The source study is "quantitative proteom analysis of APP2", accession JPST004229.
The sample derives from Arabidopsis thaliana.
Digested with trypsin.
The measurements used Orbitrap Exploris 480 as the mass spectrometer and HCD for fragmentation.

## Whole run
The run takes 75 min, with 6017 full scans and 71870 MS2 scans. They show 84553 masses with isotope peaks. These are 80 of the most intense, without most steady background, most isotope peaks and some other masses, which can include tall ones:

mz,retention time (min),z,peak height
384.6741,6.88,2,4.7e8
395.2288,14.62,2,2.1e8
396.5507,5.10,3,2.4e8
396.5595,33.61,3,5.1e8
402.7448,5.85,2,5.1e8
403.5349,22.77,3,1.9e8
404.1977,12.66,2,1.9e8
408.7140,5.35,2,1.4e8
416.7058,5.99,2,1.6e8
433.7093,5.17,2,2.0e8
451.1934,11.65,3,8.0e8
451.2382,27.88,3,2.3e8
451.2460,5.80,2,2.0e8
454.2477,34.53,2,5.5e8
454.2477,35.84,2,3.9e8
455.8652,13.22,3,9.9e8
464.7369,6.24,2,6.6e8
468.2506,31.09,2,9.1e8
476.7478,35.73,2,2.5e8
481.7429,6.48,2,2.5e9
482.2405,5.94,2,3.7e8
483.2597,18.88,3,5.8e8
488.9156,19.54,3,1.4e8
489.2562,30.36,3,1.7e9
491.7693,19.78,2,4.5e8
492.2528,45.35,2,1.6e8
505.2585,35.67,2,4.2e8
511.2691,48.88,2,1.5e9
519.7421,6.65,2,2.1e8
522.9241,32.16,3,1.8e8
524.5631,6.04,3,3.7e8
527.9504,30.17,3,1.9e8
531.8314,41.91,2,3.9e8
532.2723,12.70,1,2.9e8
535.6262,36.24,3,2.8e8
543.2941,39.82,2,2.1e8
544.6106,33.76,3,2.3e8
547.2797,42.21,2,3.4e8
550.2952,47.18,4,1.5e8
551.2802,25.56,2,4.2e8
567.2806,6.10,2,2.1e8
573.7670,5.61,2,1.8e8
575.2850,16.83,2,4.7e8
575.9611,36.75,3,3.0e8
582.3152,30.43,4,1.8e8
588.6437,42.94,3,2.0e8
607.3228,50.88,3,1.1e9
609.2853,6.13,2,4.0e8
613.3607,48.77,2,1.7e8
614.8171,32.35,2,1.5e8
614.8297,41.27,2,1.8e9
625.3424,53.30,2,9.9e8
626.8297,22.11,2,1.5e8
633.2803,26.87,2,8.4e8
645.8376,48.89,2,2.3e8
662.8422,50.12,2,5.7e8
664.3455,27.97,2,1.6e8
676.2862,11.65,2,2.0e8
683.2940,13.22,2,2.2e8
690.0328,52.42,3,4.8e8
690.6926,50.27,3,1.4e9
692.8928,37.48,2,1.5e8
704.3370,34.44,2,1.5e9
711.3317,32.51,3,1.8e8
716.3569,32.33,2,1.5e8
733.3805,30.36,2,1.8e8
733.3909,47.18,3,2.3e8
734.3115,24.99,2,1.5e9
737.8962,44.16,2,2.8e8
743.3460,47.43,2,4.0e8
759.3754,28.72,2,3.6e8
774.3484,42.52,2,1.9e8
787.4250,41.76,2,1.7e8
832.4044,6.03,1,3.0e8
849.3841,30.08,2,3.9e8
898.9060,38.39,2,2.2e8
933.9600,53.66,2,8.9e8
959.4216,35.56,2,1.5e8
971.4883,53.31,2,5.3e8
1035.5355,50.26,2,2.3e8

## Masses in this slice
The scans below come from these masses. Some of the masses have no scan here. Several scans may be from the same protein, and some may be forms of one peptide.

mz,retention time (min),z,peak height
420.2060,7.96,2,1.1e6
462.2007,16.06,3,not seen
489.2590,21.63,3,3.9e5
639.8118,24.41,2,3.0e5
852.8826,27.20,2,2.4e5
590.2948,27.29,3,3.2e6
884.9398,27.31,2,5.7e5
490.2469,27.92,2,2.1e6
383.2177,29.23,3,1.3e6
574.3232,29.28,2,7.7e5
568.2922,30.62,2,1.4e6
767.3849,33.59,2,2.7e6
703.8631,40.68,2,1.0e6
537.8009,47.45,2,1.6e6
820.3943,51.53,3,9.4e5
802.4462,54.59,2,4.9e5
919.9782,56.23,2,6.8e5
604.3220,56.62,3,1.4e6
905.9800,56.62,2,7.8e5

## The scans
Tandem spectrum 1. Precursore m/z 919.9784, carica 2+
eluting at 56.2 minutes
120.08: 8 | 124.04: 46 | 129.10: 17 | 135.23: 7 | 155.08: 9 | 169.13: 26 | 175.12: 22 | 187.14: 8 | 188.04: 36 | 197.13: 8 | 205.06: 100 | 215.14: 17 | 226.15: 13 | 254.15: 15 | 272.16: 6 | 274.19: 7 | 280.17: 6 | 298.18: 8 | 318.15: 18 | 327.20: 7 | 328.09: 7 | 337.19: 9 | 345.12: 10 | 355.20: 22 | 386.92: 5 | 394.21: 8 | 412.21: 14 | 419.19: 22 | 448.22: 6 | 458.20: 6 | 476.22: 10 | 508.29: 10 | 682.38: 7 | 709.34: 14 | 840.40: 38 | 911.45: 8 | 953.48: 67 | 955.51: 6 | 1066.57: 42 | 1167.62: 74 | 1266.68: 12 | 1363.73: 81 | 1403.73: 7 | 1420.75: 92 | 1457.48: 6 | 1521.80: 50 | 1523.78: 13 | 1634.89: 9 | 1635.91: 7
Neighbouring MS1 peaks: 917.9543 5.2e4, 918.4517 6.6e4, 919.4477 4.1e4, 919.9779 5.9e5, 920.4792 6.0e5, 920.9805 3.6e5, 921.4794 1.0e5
Fragment matches:
175.12,y1+ +R
274.19,y2+ +V
508.29,y4+ +SF
840.40,y6+ +NW[Dioxidation]
953.48,y7+ +L
1066.57,y8+ +I
1167.62,y9+ +T
1266.68,y10+ +V
1363.73,y11+ +P
682.38,y11++
1420.75,y12+ +G
1521.80,y13+ +T
1634.89,y14+ +L
205.06,b2+ +GM[Oxidation]
318.15,b3+ +L
419.19,b4+ +T
476.22,b5+ +G
709.34,y5-NH3+
1403.73,y12-NH3+
254.15,b3-CH4SO+
355.20,b4-CH4SO+
448.22,a5+
911.45,precursor-NH3++
155.08,GP internal
169.13,PV-CO internal
187.14,LT-CO internal
197.13,PV internal
215.14,LT internal
272.16,LTG internal
280.17,PVT-H2O internal
298.18,PVT internal
120.08,immonium F
Proposed peptide: GM[Oxidation]LTGPVTILNW[Dioxidation]SFVR
Est. probability: 0.90

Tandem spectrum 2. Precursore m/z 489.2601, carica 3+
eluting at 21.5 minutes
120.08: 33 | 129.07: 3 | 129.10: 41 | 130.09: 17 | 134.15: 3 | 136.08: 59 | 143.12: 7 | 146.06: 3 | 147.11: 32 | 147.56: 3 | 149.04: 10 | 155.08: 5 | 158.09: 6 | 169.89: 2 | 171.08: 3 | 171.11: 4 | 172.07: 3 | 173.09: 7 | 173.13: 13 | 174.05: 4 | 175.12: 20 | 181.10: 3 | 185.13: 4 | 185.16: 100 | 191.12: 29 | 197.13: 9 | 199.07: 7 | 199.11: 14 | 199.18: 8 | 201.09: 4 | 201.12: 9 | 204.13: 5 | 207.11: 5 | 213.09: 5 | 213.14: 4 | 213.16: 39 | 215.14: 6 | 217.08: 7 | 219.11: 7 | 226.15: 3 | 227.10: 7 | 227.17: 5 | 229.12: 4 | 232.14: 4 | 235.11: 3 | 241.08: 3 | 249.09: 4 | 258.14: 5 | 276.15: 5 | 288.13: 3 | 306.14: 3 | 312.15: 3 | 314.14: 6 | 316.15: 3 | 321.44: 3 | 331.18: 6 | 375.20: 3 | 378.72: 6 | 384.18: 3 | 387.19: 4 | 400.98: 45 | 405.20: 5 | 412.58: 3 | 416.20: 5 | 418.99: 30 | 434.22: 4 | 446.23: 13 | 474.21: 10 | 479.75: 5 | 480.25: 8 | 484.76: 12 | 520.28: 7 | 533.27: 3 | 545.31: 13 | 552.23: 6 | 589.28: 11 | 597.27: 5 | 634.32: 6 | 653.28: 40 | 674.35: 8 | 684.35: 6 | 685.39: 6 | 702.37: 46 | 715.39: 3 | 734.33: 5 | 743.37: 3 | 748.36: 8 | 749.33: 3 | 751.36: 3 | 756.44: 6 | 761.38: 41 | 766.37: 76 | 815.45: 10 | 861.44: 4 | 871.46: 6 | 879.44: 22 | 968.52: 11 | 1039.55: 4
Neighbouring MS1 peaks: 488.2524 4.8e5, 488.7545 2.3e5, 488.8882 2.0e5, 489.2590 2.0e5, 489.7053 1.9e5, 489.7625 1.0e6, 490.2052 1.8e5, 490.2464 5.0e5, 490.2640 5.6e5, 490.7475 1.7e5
Fragment matches:
147.11,y1+ +K
685.39,y6+
756.44,y7+ +A
378.72,y7++
871.46,y8+ +D
968.52,y9+ +P
484.76,y9++
1039.55,y10+ +A
520.28,y10++
227.10,b2+ +PE
314.14,b3+ +S
129.10,y1-H2O+
130.09,y1-NH3+
480.25,b5-H2O+
199.11,a2+
Proposed peptide: PESIAPDAPRPTSK
Est. probability: 0.90

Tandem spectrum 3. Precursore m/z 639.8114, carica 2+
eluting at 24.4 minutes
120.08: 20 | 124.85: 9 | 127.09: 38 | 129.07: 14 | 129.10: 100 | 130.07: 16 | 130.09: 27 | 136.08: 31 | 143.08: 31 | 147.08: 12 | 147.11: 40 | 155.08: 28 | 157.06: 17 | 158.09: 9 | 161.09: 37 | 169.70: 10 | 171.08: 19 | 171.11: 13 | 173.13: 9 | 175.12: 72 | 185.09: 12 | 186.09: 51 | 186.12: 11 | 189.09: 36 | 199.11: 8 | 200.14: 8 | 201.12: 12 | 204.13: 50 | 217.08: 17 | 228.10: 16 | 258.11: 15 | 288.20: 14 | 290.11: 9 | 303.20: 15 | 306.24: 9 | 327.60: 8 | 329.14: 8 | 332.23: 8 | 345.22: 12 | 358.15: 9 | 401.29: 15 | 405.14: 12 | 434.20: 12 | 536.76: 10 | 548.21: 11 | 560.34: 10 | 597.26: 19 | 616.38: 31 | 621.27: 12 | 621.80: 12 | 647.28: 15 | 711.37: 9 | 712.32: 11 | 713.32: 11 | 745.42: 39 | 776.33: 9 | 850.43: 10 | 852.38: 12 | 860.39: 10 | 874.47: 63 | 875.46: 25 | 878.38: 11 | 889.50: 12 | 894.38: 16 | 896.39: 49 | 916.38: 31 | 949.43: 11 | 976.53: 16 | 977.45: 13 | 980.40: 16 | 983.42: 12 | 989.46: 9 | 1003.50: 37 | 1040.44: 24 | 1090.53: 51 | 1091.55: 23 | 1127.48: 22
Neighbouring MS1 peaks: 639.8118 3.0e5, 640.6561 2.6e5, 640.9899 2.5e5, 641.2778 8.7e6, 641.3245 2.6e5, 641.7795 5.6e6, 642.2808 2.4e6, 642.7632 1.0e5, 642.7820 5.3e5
Fragment matches:
175.12,y1+ +R
288.20,y2+ +L
401.29,y3+ +I
616.38,y5+ +SQ
745.42,y6+ +E
874.47,y7+ +E
1003.50,y8+ +E
1090.53,y9+ +S
189.09,b2+ +TS
158.09,y1-NH3+
536.76,y9-H2O++
171.08,b2-H2O+
258.11,b3-H2O+
161.09,a2+
Proposed peptide: TSSEEESQILR
Est. probability: 0.99

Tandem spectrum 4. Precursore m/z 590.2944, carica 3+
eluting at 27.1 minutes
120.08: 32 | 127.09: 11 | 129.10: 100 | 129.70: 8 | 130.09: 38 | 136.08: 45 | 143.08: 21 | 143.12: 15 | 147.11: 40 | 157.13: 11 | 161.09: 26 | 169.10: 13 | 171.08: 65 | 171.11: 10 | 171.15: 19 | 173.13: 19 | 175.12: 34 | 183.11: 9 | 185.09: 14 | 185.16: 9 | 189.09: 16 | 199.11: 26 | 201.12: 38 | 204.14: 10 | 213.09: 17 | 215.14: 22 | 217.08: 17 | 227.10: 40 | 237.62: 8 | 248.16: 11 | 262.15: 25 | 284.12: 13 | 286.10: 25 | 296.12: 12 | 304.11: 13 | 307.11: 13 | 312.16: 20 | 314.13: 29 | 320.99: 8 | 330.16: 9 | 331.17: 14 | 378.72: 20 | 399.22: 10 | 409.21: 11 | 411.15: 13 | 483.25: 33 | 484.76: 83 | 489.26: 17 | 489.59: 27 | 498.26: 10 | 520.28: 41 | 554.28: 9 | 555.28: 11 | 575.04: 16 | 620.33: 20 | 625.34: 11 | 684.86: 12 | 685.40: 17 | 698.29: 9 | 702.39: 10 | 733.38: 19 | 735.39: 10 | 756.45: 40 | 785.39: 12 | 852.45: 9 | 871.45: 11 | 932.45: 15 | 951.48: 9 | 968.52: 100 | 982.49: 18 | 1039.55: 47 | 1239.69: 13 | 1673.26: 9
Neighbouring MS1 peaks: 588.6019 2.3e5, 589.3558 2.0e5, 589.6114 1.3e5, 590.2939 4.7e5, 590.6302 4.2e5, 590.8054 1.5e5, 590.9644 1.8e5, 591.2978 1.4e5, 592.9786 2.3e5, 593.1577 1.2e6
Relative to scan 2, this peptide measures about 303.10 Da heavier. Shared peaks include scan 2's y6+, y7+, y7++, y8+, y9+, y9++, y10+ and y10++.
Fragment matches:
147.11,y1+ +K
685.40,y6+
756.45,y7+ +A
378.72,y7++
871.45,y8+ +D
968.52,y9+ +P
484.76,y9++
1039.55,y10+ +A
520.28,y10++
1239.69,y12+ +SI
620.33,y12++
684.86,y13++ +E
733.38,y14++ +P
489.26,y14+++
189.09,b2+ +ST
304.11,b3+ +D
129.10,y1-H2O+
130.09,y1-NH3+
951.48,y9-NH3+
171.08,b2-H2O+
286.10,b3-H2O+
161.09,a2+
169.10,AP internal
171.11,PT-CO internal
173.13,SI-CO internal
183.11,SI-H2O internal
185.09,DP-CO internal
199.11,PT internal
201.12,SI internal
213.09,DP internal
217.08,TD internal
227.10,PE internal
284.12,APD internal
296.12,TDP-H2O internal
312.16,ESI-H2O internal
314.13,TDP internal
330.16,ESI internal
498.26,PESIA internal
489.59,y14+++ 13C
Proposed peptide: STDPESIAPDAPRPTSK
Est. probability: 0.98

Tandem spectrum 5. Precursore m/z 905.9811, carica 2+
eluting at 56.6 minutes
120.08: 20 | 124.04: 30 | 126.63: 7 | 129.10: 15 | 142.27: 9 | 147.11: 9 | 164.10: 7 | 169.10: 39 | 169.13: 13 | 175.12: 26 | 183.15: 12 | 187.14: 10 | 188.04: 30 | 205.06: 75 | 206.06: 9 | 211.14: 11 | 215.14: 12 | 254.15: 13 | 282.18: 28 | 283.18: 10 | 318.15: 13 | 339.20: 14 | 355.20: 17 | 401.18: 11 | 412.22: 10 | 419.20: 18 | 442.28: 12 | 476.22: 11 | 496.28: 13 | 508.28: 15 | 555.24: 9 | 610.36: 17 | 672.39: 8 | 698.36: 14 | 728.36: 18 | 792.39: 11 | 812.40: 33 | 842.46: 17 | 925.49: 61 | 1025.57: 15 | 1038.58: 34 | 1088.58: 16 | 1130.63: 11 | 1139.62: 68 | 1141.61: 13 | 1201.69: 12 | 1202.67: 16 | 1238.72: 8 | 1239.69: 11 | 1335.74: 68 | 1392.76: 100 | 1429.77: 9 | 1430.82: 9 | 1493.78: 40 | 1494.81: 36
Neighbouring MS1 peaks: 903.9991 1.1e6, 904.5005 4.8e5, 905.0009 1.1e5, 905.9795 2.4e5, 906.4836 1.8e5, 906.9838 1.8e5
Against scan 1, this peptide measures about 27.99 Da lighter. The peaks in common include that scan's b2+, b3+, b4+, b5+, y1+ and y4+. Moved by the same mass: that scan's y6+ to 812.40, y7+ to 925.49, y8+ to 1038.58, y9+ to 1139.62, y11+ to 1335.74.
Fragment matches:
175.12,y1+ +R
508.28,y4+ +SFV
698.36,y5+ +W[Trp->Kynurenin]
812.40,y6+ +N
925.49,y7+ +L
1038.58,y8+ +I
1139.62,y9+ +T
1335.74,y11+ +PV
1392.76,y12+ +G
205.06,b2+ +GM[Oxidation]
318.15,b3+ +L
419.20,b4+ +T
476.22,b5+ +G
254.15,b3-CH4SO+
355.20,b4-CH4SO+
401.18,b4-H2O+
412.22,b5-CH4SO+
187.14,LT-CO internal
215.14,LT internal
120.08,immonium F
Proposed peptide: GM[Oxidation]LTGPVTILNW[Trp->Kynurenin]SFVR
Est. probability: 0.90

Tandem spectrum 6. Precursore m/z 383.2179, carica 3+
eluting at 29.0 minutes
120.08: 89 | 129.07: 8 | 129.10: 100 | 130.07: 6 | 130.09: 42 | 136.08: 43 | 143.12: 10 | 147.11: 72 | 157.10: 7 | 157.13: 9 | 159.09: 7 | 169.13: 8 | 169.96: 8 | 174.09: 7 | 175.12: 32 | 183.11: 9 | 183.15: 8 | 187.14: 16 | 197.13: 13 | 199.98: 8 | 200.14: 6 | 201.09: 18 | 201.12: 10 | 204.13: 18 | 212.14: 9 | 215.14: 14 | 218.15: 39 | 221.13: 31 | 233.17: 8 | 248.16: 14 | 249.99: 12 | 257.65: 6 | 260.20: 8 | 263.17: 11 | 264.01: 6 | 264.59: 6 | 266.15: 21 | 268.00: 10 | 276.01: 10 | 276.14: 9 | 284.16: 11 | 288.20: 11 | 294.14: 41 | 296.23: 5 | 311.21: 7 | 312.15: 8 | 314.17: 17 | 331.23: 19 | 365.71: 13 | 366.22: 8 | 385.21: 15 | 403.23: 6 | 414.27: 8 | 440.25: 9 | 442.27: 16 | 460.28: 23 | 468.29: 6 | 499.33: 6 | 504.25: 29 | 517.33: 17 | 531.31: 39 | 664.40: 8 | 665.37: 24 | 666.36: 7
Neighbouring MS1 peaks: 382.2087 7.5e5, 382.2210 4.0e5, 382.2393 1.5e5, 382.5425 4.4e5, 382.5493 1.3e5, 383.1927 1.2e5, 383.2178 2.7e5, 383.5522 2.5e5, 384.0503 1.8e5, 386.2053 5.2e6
Fragment matches:
147.11,y1+ +K
218.15,y2+ +A
331.23,y3+ +L
460.28,y4+ +E
531.31,y5+ +A
276.14,b2+ +M[Oxidation]K
504.25,b4+ +VE
129.10,y1-H2O+
130.09,y1-NH3+
200.14,y2-H2O+
201.12,y2-NH3+
442.27,y4-H2O+
212.14,b2-CH4SO+
311.21,b3-CH4SO+
314.17,EIA internal
385.21,AELA internal
Proposed peptide: M[Oxidation]KVEIAELAK
Est. probability: 0.99

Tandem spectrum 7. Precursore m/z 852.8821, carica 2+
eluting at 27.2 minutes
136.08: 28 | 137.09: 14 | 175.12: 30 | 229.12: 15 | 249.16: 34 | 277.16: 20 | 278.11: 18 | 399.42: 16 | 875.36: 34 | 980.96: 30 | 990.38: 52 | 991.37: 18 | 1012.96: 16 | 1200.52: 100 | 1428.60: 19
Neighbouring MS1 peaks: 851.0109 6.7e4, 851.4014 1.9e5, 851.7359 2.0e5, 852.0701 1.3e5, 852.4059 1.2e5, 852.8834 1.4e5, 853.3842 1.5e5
Fragment matches:
175.12,y1+ +R
875.36,y9+
990.38,y10+ +D
1200.52,y12+ +PI
1428.60,y15+ +GGN
277.16,b2+ +LY
249.16,a2+
229.12,ID internal
278.11,YGG internal
136.08,immonium Y
Proposed peptide: LYGGNPIDNGEGNGGDR
Est. probability: 0.90

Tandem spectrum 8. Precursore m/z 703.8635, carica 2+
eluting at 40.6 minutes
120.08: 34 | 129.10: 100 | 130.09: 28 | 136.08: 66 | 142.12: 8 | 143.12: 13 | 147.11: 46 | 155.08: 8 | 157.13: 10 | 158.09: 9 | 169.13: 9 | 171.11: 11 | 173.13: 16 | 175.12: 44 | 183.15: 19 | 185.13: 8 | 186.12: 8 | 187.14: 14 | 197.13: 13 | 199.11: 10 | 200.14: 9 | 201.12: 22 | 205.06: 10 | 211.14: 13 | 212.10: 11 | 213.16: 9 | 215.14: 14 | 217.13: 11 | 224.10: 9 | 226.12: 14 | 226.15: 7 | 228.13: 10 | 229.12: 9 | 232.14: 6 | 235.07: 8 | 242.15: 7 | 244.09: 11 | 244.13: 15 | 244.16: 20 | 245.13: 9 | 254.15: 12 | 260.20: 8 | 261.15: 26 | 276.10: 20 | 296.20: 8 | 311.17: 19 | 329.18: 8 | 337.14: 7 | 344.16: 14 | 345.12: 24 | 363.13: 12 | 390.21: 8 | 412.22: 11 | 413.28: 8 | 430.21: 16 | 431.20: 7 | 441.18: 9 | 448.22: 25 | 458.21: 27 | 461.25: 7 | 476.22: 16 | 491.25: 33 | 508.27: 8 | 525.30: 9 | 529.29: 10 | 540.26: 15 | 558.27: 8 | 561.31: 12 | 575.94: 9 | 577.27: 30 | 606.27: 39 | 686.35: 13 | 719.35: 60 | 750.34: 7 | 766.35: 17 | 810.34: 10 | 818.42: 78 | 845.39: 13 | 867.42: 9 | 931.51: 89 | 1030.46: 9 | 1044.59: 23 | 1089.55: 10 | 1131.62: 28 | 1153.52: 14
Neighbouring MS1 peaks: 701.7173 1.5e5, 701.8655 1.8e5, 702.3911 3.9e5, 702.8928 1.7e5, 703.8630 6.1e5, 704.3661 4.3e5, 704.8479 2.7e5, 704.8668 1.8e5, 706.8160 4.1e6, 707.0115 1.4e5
Fragment matches:
147.11,y1+ +K
261.15,y2+ +N
491.25,y4+ +TE
606.27,y5+ +D
719.35,y6+ +I
818.42,y7+ +V
931.51,y8+ +L
1044.59,y9+ +L
1131.62,y10+ +S
276.10,b3+ +AGM[Oxidation]
363.13,b4+ +S
476.22,b5+ +L
129.10,y1-H2O+
130.09,y1-NH3+
244.13,y2-NH3+
212.10,b3-CH4SO+
345.12,b4-H2O+
412.22,b5-CH4SO+
458.21,b5-H2O+
525.30,b6-CH4SO+
448.22,a5+
413.28,SLLV internal
Proposed peptide: AGM[Oxidation]SLLVIDTENK
Est. probability: 0.99

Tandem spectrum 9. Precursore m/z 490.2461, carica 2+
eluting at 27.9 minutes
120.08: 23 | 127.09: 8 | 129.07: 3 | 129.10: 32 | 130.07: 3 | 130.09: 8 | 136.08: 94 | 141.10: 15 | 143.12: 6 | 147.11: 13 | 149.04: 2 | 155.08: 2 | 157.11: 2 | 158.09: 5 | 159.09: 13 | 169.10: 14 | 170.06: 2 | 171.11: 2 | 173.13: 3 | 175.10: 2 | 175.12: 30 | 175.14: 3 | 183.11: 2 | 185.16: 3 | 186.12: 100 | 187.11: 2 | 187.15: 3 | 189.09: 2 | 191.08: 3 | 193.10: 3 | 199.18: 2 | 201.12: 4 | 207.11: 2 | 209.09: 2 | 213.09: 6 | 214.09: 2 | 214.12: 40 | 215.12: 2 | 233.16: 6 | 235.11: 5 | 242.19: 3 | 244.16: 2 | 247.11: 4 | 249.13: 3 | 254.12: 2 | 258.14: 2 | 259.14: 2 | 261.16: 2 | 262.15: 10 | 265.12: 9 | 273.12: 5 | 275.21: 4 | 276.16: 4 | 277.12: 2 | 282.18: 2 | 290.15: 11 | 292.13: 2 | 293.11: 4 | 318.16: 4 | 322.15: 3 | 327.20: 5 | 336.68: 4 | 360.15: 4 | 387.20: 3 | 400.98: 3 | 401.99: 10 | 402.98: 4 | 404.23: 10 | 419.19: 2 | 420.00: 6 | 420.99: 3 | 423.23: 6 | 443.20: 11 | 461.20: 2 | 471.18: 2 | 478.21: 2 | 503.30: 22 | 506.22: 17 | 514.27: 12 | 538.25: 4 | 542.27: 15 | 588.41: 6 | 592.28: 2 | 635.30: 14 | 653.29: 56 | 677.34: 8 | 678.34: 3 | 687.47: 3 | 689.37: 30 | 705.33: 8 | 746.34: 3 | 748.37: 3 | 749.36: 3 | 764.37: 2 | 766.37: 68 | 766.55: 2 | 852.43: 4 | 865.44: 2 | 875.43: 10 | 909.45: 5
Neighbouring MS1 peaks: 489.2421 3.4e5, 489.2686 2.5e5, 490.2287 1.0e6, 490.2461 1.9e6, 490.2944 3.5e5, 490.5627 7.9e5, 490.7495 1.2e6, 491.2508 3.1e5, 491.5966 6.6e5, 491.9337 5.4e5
Fragment matches:
175.12,y1+ +R
290.15,y2+ +D
419.19,y3+ +E
506.22,y4+ +S
653.29,y5+ +F
766.37,y6+ +I
865.44,y7+ +V
214.12,b2+ +NV
327.20,b3+ +I
157.11,y1-H2O+
158.09,y1-NH3+
273.12,y2-NH3+
748.37,y6-H2O+
186.12,a2+
120.08,immonium F
215.12,b2+ 13C
Proposed peptide: NVIFSEDR
Est. probability: 0.99
Likely interfering peptide: NRDGVYEPDFEK, 3+, precursor 490.23. Ions: y1+ 147.11, y3+ 423.23, b4+ 443.20, y4+ 538.25, b5+ 542.27, y5+ 635.30, b6+ 705.33

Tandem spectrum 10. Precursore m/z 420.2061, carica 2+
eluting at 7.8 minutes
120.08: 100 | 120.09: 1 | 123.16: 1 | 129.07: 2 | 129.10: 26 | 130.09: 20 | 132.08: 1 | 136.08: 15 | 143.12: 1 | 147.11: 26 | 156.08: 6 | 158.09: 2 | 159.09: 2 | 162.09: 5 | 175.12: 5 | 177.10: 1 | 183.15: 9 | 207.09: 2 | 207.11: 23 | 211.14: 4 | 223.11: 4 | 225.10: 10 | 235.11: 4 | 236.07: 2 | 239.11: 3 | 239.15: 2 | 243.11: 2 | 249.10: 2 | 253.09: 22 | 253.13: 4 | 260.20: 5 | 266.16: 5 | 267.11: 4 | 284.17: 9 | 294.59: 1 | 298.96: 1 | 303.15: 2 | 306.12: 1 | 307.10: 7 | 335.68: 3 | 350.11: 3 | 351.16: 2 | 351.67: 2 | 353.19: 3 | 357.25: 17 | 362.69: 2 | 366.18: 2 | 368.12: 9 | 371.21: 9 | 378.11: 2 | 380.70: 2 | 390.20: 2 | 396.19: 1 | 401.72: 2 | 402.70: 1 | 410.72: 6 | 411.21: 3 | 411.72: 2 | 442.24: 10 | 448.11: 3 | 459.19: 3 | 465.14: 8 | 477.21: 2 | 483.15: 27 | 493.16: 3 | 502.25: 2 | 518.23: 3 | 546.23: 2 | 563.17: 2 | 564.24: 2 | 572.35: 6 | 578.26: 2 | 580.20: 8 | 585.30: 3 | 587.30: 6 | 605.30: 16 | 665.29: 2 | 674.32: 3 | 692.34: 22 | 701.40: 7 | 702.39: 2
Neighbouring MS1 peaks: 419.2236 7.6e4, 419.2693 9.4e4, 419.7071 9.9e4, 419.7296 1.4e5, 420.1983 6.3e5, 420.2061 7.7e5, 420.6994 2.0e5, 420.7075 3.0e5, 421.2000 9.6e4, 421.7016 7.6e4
Fragment matches:
147.11,y1+ +K
284.17,y2+ +H
371.21,y3+ +S
442.24,y4+ +A
605.30,y5+ +Y
303.15,y5++
692.34,y6+ +S
235.11,b2+ +FS
129.10,y1-H2O+
130.09,y1-NH3+
266.16,y2-H2O+
353.19,y3-H2O+
587.30,y5-H2O+
674.32,y6-H2O+
207.11,a2+
225.10,SH internal
120.08,immonium F
136.08,immonium Y
Proposed peptide: FSYASHK
Est. probability: 0.99
Likely interfering peptide: DHDDPLK, 2+, precursor 420.20. Ions: b2+ 253.09, y2+ 260.20, y3+ 357.25, b3+ 368.12, b4+ 483.15, b5+ 580.20

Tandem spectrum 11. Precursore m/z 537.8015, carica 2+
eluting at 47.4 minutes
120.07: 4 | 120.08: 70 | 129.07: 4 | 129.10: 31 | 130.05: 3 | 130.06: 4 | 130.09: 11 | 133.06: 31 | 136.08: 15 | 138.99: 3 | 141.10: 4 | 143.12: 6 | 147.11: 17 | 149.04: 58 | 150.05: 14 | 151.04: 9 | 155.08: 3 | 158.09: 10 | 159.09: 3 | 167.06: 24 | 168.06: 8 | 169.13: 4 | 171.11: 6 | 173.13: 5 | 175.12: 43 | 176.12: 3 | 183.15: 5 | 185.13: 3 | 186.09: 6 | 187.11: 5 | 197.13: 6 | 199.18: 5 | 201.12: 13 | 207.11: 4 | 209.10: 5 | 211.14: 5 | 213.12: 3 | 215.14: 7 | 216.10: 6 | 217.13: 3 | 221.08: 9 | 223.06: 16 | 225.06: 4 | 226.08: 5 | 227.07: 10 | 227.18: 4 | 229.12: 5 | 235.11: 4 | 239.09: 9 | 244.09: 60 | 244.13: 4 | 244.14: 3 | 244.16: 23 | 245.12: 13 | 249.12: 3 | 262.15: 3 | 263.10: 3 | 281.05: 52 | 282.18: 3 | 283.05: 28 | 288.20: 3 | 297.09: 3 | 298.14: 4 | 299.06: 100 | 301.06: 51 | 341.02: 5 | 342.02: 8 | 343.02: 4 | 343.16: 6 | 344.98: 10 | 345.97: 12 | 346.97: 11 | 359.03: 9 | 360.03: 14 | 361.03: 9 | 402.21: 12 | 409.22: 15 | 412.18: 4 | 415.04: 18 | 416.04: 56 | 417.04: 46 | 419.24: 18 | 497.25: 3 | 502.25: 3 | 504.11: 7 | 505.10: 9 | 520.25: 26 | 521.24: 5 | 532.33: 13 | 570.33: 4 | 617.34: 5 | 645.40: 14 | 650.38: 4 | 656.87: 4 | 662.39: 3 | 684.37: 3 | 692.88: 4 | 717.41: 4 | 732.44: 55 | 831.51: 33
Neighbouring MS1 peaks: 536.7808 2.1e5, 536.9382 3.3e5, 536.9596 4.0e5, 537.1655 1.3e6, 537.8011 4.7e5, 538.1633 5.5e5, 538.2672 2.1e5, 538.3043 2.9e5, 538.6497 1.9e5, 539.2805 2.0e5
Fragment matches:
175.12,y1+ +R
419.24,y3+ +PF
532.33,y4+ +I
645.40,y5+ +I
732.44,y6+ +S
831.51,y7+ +V
244.09,b2+ +DQ
343.16,b3+ +V
158.09,y1-NH3+
402.21,y3-NH3+
226.08,b2-H2O+
227.07,b2-NH3+
412.18,b4-H2O+
216.10,a2+
120.08,immonium F
176.12,y1+ 13C
Proposed peptide: DQVSIIPFR
Est. probability: 0.99

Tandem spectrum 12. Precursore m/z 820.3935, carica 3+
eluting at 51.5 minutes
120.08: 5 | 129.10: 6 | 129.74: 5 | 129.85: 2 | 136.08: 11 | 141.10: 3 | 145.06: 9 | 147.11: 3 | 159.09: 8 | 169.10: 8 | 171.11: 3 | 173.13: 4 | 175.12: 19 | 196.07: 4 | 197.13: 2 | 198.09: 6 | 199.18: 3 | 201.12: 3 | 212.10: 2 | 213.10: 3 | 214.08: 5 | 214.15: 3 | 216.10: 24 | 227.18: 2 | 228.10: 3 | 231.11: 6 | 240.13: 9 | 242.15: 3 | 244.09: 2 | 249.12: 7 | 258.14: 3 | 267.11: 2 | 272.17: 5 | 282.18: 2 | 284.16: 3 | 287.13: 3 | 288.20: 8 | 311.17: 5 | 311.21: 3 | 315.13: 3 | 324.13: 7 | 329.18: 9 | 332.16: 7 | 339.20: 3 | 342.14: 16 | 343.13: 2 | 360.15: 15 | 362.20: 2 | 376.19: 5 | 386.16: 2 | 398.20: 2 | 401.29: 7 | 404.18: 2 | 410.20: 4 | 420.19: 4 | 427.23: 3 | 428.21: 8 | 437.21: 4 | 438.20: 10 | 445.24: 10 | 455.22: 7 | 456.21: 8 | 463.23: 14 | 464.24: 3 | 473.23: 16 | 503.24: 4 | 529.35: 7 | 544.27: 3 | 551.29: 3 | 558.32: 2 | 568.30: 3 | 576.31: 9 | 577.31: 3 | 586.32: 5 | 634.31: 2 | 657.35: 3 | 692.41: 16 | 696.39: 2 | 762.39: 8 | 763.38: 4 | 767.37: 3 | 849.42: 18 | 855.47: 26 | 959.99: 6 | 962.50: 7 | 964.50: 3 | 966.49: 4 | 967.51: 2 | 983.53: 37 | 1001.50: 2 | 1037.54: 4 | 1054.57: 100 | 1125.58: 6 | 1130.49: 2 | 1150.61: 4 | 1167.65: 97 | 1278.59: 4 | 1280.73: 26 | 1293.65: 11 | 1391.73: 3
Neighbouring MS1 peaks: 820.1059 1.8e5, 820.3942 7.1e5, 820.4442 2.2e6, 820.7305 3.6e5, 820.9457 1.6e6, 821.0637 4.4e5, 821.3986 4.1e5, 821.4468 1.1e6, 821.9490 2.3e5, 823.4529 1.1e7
Fragment matches:
175.12,y1+ +R
376.19,y4+ +GGS
463.23,y5+ +S
576.31,y6+ +L
762.39,y7+ +W
849.42,y8+ +S
962.50,y9+ +L
1125.58,y10+ +Y
1293.65,y12+ +PA
404.18,b5+
503.24,b6+ +V
473.23,y9-NH3++
228.10,b3-H2O+
315.13,b4-H2O+
386.16,b5-H2O+
136.08,immonium Y
159.09,immonium W
Proposed peptide: ASSSAVAETSSSTPAYLSWLSGGSR
Est. probability: 0.90

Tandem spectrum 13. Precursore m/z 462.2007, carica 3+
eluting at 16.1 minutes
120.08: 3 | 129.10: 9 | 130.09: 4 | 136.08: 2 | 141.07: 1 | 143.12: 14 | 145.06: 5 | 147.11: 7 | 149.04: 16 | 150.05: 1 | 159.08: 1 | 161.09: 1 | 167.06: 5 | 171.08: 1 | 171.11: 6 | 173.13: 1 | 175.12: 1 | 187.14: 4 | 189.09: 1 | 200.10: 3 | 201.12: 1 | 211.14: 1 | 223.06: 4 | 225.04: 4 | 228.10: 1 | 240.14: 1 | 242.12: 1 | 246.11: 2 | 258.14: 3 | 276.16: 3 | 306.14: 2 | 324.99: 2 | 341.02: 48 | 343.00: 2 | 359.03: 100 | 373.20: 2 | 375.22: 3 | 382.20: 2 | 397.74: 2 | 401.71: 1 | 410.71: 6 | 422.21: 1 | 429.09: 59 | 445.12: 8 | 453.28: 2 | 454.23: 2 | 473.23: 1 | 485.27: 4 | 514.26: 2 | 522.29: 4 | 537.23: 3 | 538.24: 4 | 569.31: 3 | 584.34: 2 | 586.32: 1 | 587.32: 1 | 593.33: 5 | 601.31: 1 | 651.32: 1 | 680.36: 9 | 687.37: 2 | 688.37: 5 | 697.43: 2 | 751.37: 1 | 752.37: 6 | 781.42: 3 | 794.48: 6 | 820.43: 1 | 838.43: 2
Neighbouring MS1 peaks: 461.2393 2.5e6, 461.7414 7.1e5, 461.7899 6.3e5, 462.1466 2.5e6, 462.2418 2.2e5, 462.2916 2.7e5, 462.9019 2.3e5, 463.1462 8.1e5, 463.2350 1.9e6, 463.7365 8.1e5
Fragment matches: none
Proposed peptide: no peptide assigned

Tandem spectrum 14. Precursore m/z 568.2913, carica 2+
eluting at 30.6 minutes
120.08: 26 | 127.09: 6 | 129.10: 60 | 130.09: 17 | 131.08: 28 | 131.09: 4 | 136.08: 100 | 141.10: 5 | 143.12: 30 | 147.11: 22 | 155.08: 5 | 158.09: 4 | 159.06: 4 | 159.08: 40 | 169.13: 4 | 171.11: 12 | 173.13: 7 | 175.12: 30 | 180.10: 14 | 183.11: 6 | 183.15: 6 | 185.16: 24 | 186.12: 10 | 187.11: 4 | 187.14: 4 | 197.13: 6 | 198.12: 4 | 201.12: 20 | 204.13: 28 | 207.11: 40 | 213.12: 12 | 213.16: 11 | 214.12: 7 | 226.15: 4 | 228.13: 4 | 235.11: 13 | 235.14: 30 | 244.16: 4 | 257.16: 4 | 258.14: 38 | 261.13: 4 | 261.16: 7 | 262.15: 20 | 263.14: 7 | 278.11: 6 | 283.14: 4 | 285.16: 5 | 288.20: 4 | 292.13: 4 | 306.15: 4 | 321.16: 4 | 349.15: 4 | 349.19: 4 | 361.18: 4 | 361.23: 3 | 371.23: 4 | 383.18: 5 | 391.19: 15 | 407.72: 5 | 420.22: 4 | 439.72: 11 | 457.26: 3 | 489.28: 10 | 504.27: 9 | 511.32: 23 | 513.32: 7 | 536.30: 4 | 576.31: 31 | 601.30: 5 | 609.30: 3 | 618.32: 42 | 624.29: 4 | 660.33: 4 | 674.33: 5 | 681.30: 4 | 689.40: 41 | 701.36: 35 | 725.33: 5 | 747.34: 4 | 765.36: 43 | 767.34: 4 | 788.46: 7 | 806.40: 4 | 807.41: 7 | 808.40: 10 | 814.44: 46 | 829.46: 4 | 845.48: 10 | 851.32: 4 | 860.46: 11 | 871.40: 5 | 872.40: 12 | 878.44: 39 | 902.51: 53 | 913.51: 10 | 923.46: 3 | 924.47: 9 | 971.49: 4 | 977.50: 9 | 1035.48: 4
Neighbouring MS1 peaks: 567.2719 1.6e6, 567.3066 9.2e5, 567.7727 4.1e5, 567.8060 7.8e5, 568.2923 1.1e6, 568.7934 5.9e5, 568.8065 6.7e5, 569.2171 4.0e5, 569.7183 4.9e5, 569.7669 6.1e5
Fragment matches:
175.12,y1+ +R
262.15,y2+ +S
391.19,y3+ +E
504.27,y4+ +L
618.32,y5+ +N
765.36,y6+ +M[Oxidation]
383.18,y6++
878.44,y7+ +L
439.72,y7++
977.50,y8+ +V
159.08,b2+ +SA
258.14,b3+ +V
371.23,b4+ +L
158.09,y1-NH3+
601.30,y5-NH3+
701.36,y6-CH4SO+
814.44,y7-CH4SO+
407.72,y7-CH4SO++
913.51,y8-CH4SO+
131.08,a2+
536.30,precursor-CH4SO++
Proposed peptide: SAVLM[Oxidation]NLESR
Est. probability: 0.99
Likely interfering peptide: AYGGVLSGSAVR, 2+, precursor 568.81. Ions: b2+ 235.11, b3+ 292.13, y5+ 489.28, y6+ 576.31, y7+ 689.40, y8+ 788.46, y10+ 902.51

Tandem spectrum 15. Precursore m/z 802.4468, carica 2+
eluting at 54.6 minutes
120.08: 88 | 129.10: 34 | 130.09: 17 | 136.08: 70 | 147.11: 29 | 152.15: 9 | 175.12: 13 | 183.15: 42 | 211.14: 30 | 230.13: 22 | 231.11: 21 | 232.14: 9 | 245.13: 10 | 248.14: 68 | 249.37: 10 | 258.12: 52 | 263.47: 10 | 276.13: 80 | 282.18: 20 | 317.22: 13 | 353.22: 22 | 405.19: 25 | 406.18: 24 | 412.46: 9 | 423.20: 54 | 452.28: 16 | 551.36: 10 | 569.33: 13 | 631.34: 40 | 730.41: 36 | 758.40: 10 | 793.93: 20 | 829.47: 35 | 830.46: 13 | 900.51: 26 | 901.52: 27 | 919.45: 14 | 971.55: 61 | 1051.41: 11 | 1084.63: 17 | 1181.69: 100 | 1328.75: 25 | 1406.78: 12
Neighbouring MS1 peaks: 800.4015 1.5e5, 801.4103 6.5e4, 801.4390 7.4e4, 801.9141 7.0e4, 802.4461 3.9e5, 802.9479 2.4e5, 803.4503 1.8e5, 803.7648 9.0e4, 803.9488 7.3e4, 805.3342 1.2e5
Fragment matches:
147.11,y1+ +K
317.22,y3+ +GI
631.34,y6+ +GQE
730.41,y7+ +V
829.47,y8+ +V
900.51,y9+ +A
971.55,y10+ +A
1084.63,y11+ +L
1181.69,y12+ +P
1328.75,y13+ +F
276.13,b2+ +QF
423.20,b3+ +F
129.10,y1-H2O+
130.09,y1-NH3+
258.12,b2-H2O+
405.19,b3-H2O+
406.18,b3-NH3+
248.14,a2+
793.93,precursor-NH3++
183.15,PL-CO internal
211.14,PL internal
245.13,FP internal
282.18,PLA internal
353.22,PLAA internal
452.28,PLAAV internal
551.36,PLAAVV internal
120.08,immonium F
901.52,y9+ 13C
Proposed peptide: QFFPLAAVVGQEGIK
Est. probability: 0.99

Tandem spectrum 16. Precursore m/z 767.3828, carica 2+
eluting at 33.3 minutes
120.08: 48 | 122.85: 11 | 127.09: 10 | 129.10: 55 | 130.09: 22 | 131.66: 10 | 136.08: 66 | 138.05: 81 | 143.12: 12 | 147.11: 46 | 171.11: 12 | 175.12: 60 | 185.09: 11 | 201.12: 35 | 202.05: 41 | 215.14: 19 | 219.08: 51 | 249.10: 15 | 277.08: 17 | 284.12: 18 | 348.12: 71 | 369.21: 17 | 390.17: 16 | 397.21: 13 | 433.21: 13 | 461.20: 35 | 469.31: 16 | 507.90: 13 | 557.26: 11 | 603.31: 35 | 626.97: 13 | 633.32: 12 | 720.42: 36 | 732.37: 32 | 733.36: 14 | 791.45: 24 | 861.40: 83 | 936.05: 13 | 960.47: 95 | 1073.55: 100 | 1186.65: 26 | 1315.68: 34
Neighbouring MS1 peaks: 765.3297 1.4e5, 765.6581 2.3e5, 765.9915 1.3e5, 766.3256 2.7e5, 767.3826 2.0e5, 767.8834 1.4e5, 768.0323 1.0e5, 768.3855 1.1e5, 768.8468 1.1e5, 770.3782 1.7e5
Fragment matches:
175.12,y1+ +R
603.31,y5+
732.37,y6+ +E
861.40,y7+ +E
960.47,y8+ +V
1073.55,y9+ +L
1186.65,y10+ +I
1315.68,y11+ +E
219.08,b2+ +AM[Oxidation]
348.12,b3+ +E
461.20,b4+ +I
284.12,b3-CH4SO+
433.21,a4+
277.08,M[Oxidation]E internal
390.17,M[Oxidation]EI internal
Proposed peptide: AM[Oxidation]EILVEESNVQR
Est. probability: 0.99

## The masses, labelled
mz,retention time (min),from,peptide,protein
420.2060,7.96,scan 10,FSYASHK,MS1 (or a close relative)
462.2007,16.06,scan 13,unknown,-
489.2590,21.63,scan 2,PESIAPDAPRPTSK,CHLD
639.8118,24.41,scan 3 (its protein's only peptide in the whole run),TSSEEESQILR,hypothetical protein (A0A7G2F1D8) (rests on one peptide)
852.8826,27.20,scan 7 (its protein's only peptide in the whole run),LYGGNPIDNGEGNGGDR,Cytochrome c-552/DMSO reductase-like haem-binding domain-containing protein (A0A5S9XN06) (rests on one peptide)
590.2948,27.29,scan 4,STDPESIAPDAPRPTSK,CHLD
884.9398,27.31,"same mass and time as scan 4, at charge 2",STDPESIAPDAPRPTSK,CHLD
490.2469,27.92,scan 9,NVIFSEDR,CHLD
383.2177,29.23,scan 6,M[Oxidation]KVEIAELAK,MPPalpha1
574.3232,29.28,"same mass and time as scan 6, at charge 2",M[Oxidation]KVEIAELAK,MPPalpha1
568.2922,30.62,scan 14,SAVLM[Oxidation]NLESR,MPPalpha1
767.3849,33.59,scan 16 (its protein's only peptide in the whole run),AM[Oxidation]EILVEESNVQR,PPX1 (or a close relative) (rests on one peptide)
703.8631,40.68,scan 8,AGM[Oxidation]SLLVIDTENK,CHLD
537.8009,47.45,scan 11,DQVSIIPFR,CHLD
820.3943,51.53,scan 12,ASSSAVAETSSSTPAYLSWLSGGSR,MPPalpha1
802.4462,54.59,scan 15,QFFPLAAVVGQEGIK,CHLD
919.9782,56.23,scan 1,GM[Oxidation]LTGPVTILNW[Dioxidation]SFVR,MS1 (or a close relative)
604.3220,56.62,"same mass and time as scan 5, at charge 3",GM[Oxidation]LTGPVTILNW[Trp->Kynurenin]SFVR,MS1 (or a close relative)
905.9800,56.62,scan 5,GM[Oxidation]LTGPVTILNW[Trp->Kynurenin]SFVR,MS1 (or a close relative)

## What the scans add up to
- Scans 1, 5 and 10: 2 peptides of 5-methyltetrahydropteroyltriglutamate--homocysteine methyltransferase 1 (MS1, O50008). These scans cover residues 130-136 and 556-571 of its 765 residues. Each could also come from a close relative.
- Scans 2, 4, 8, 9, 11 and 15: 6 peptides of Magnesium-chelatase subunit ChlD, chloroplastic (CHLD, Q9SJE1). These scans cover residues 81-95, 489-496, 593-601, 673-689 and 705-717 of its 760 residues.
- Scans 6, 12 and 14: 3 peptides of Probable mitochondrial-processing peptidase subunit alpha-1, mitochondrial (MPPalpha1, Q9ZU25). These scans cover residues 26-50, 198-207 and 425-434 of its 503 residues.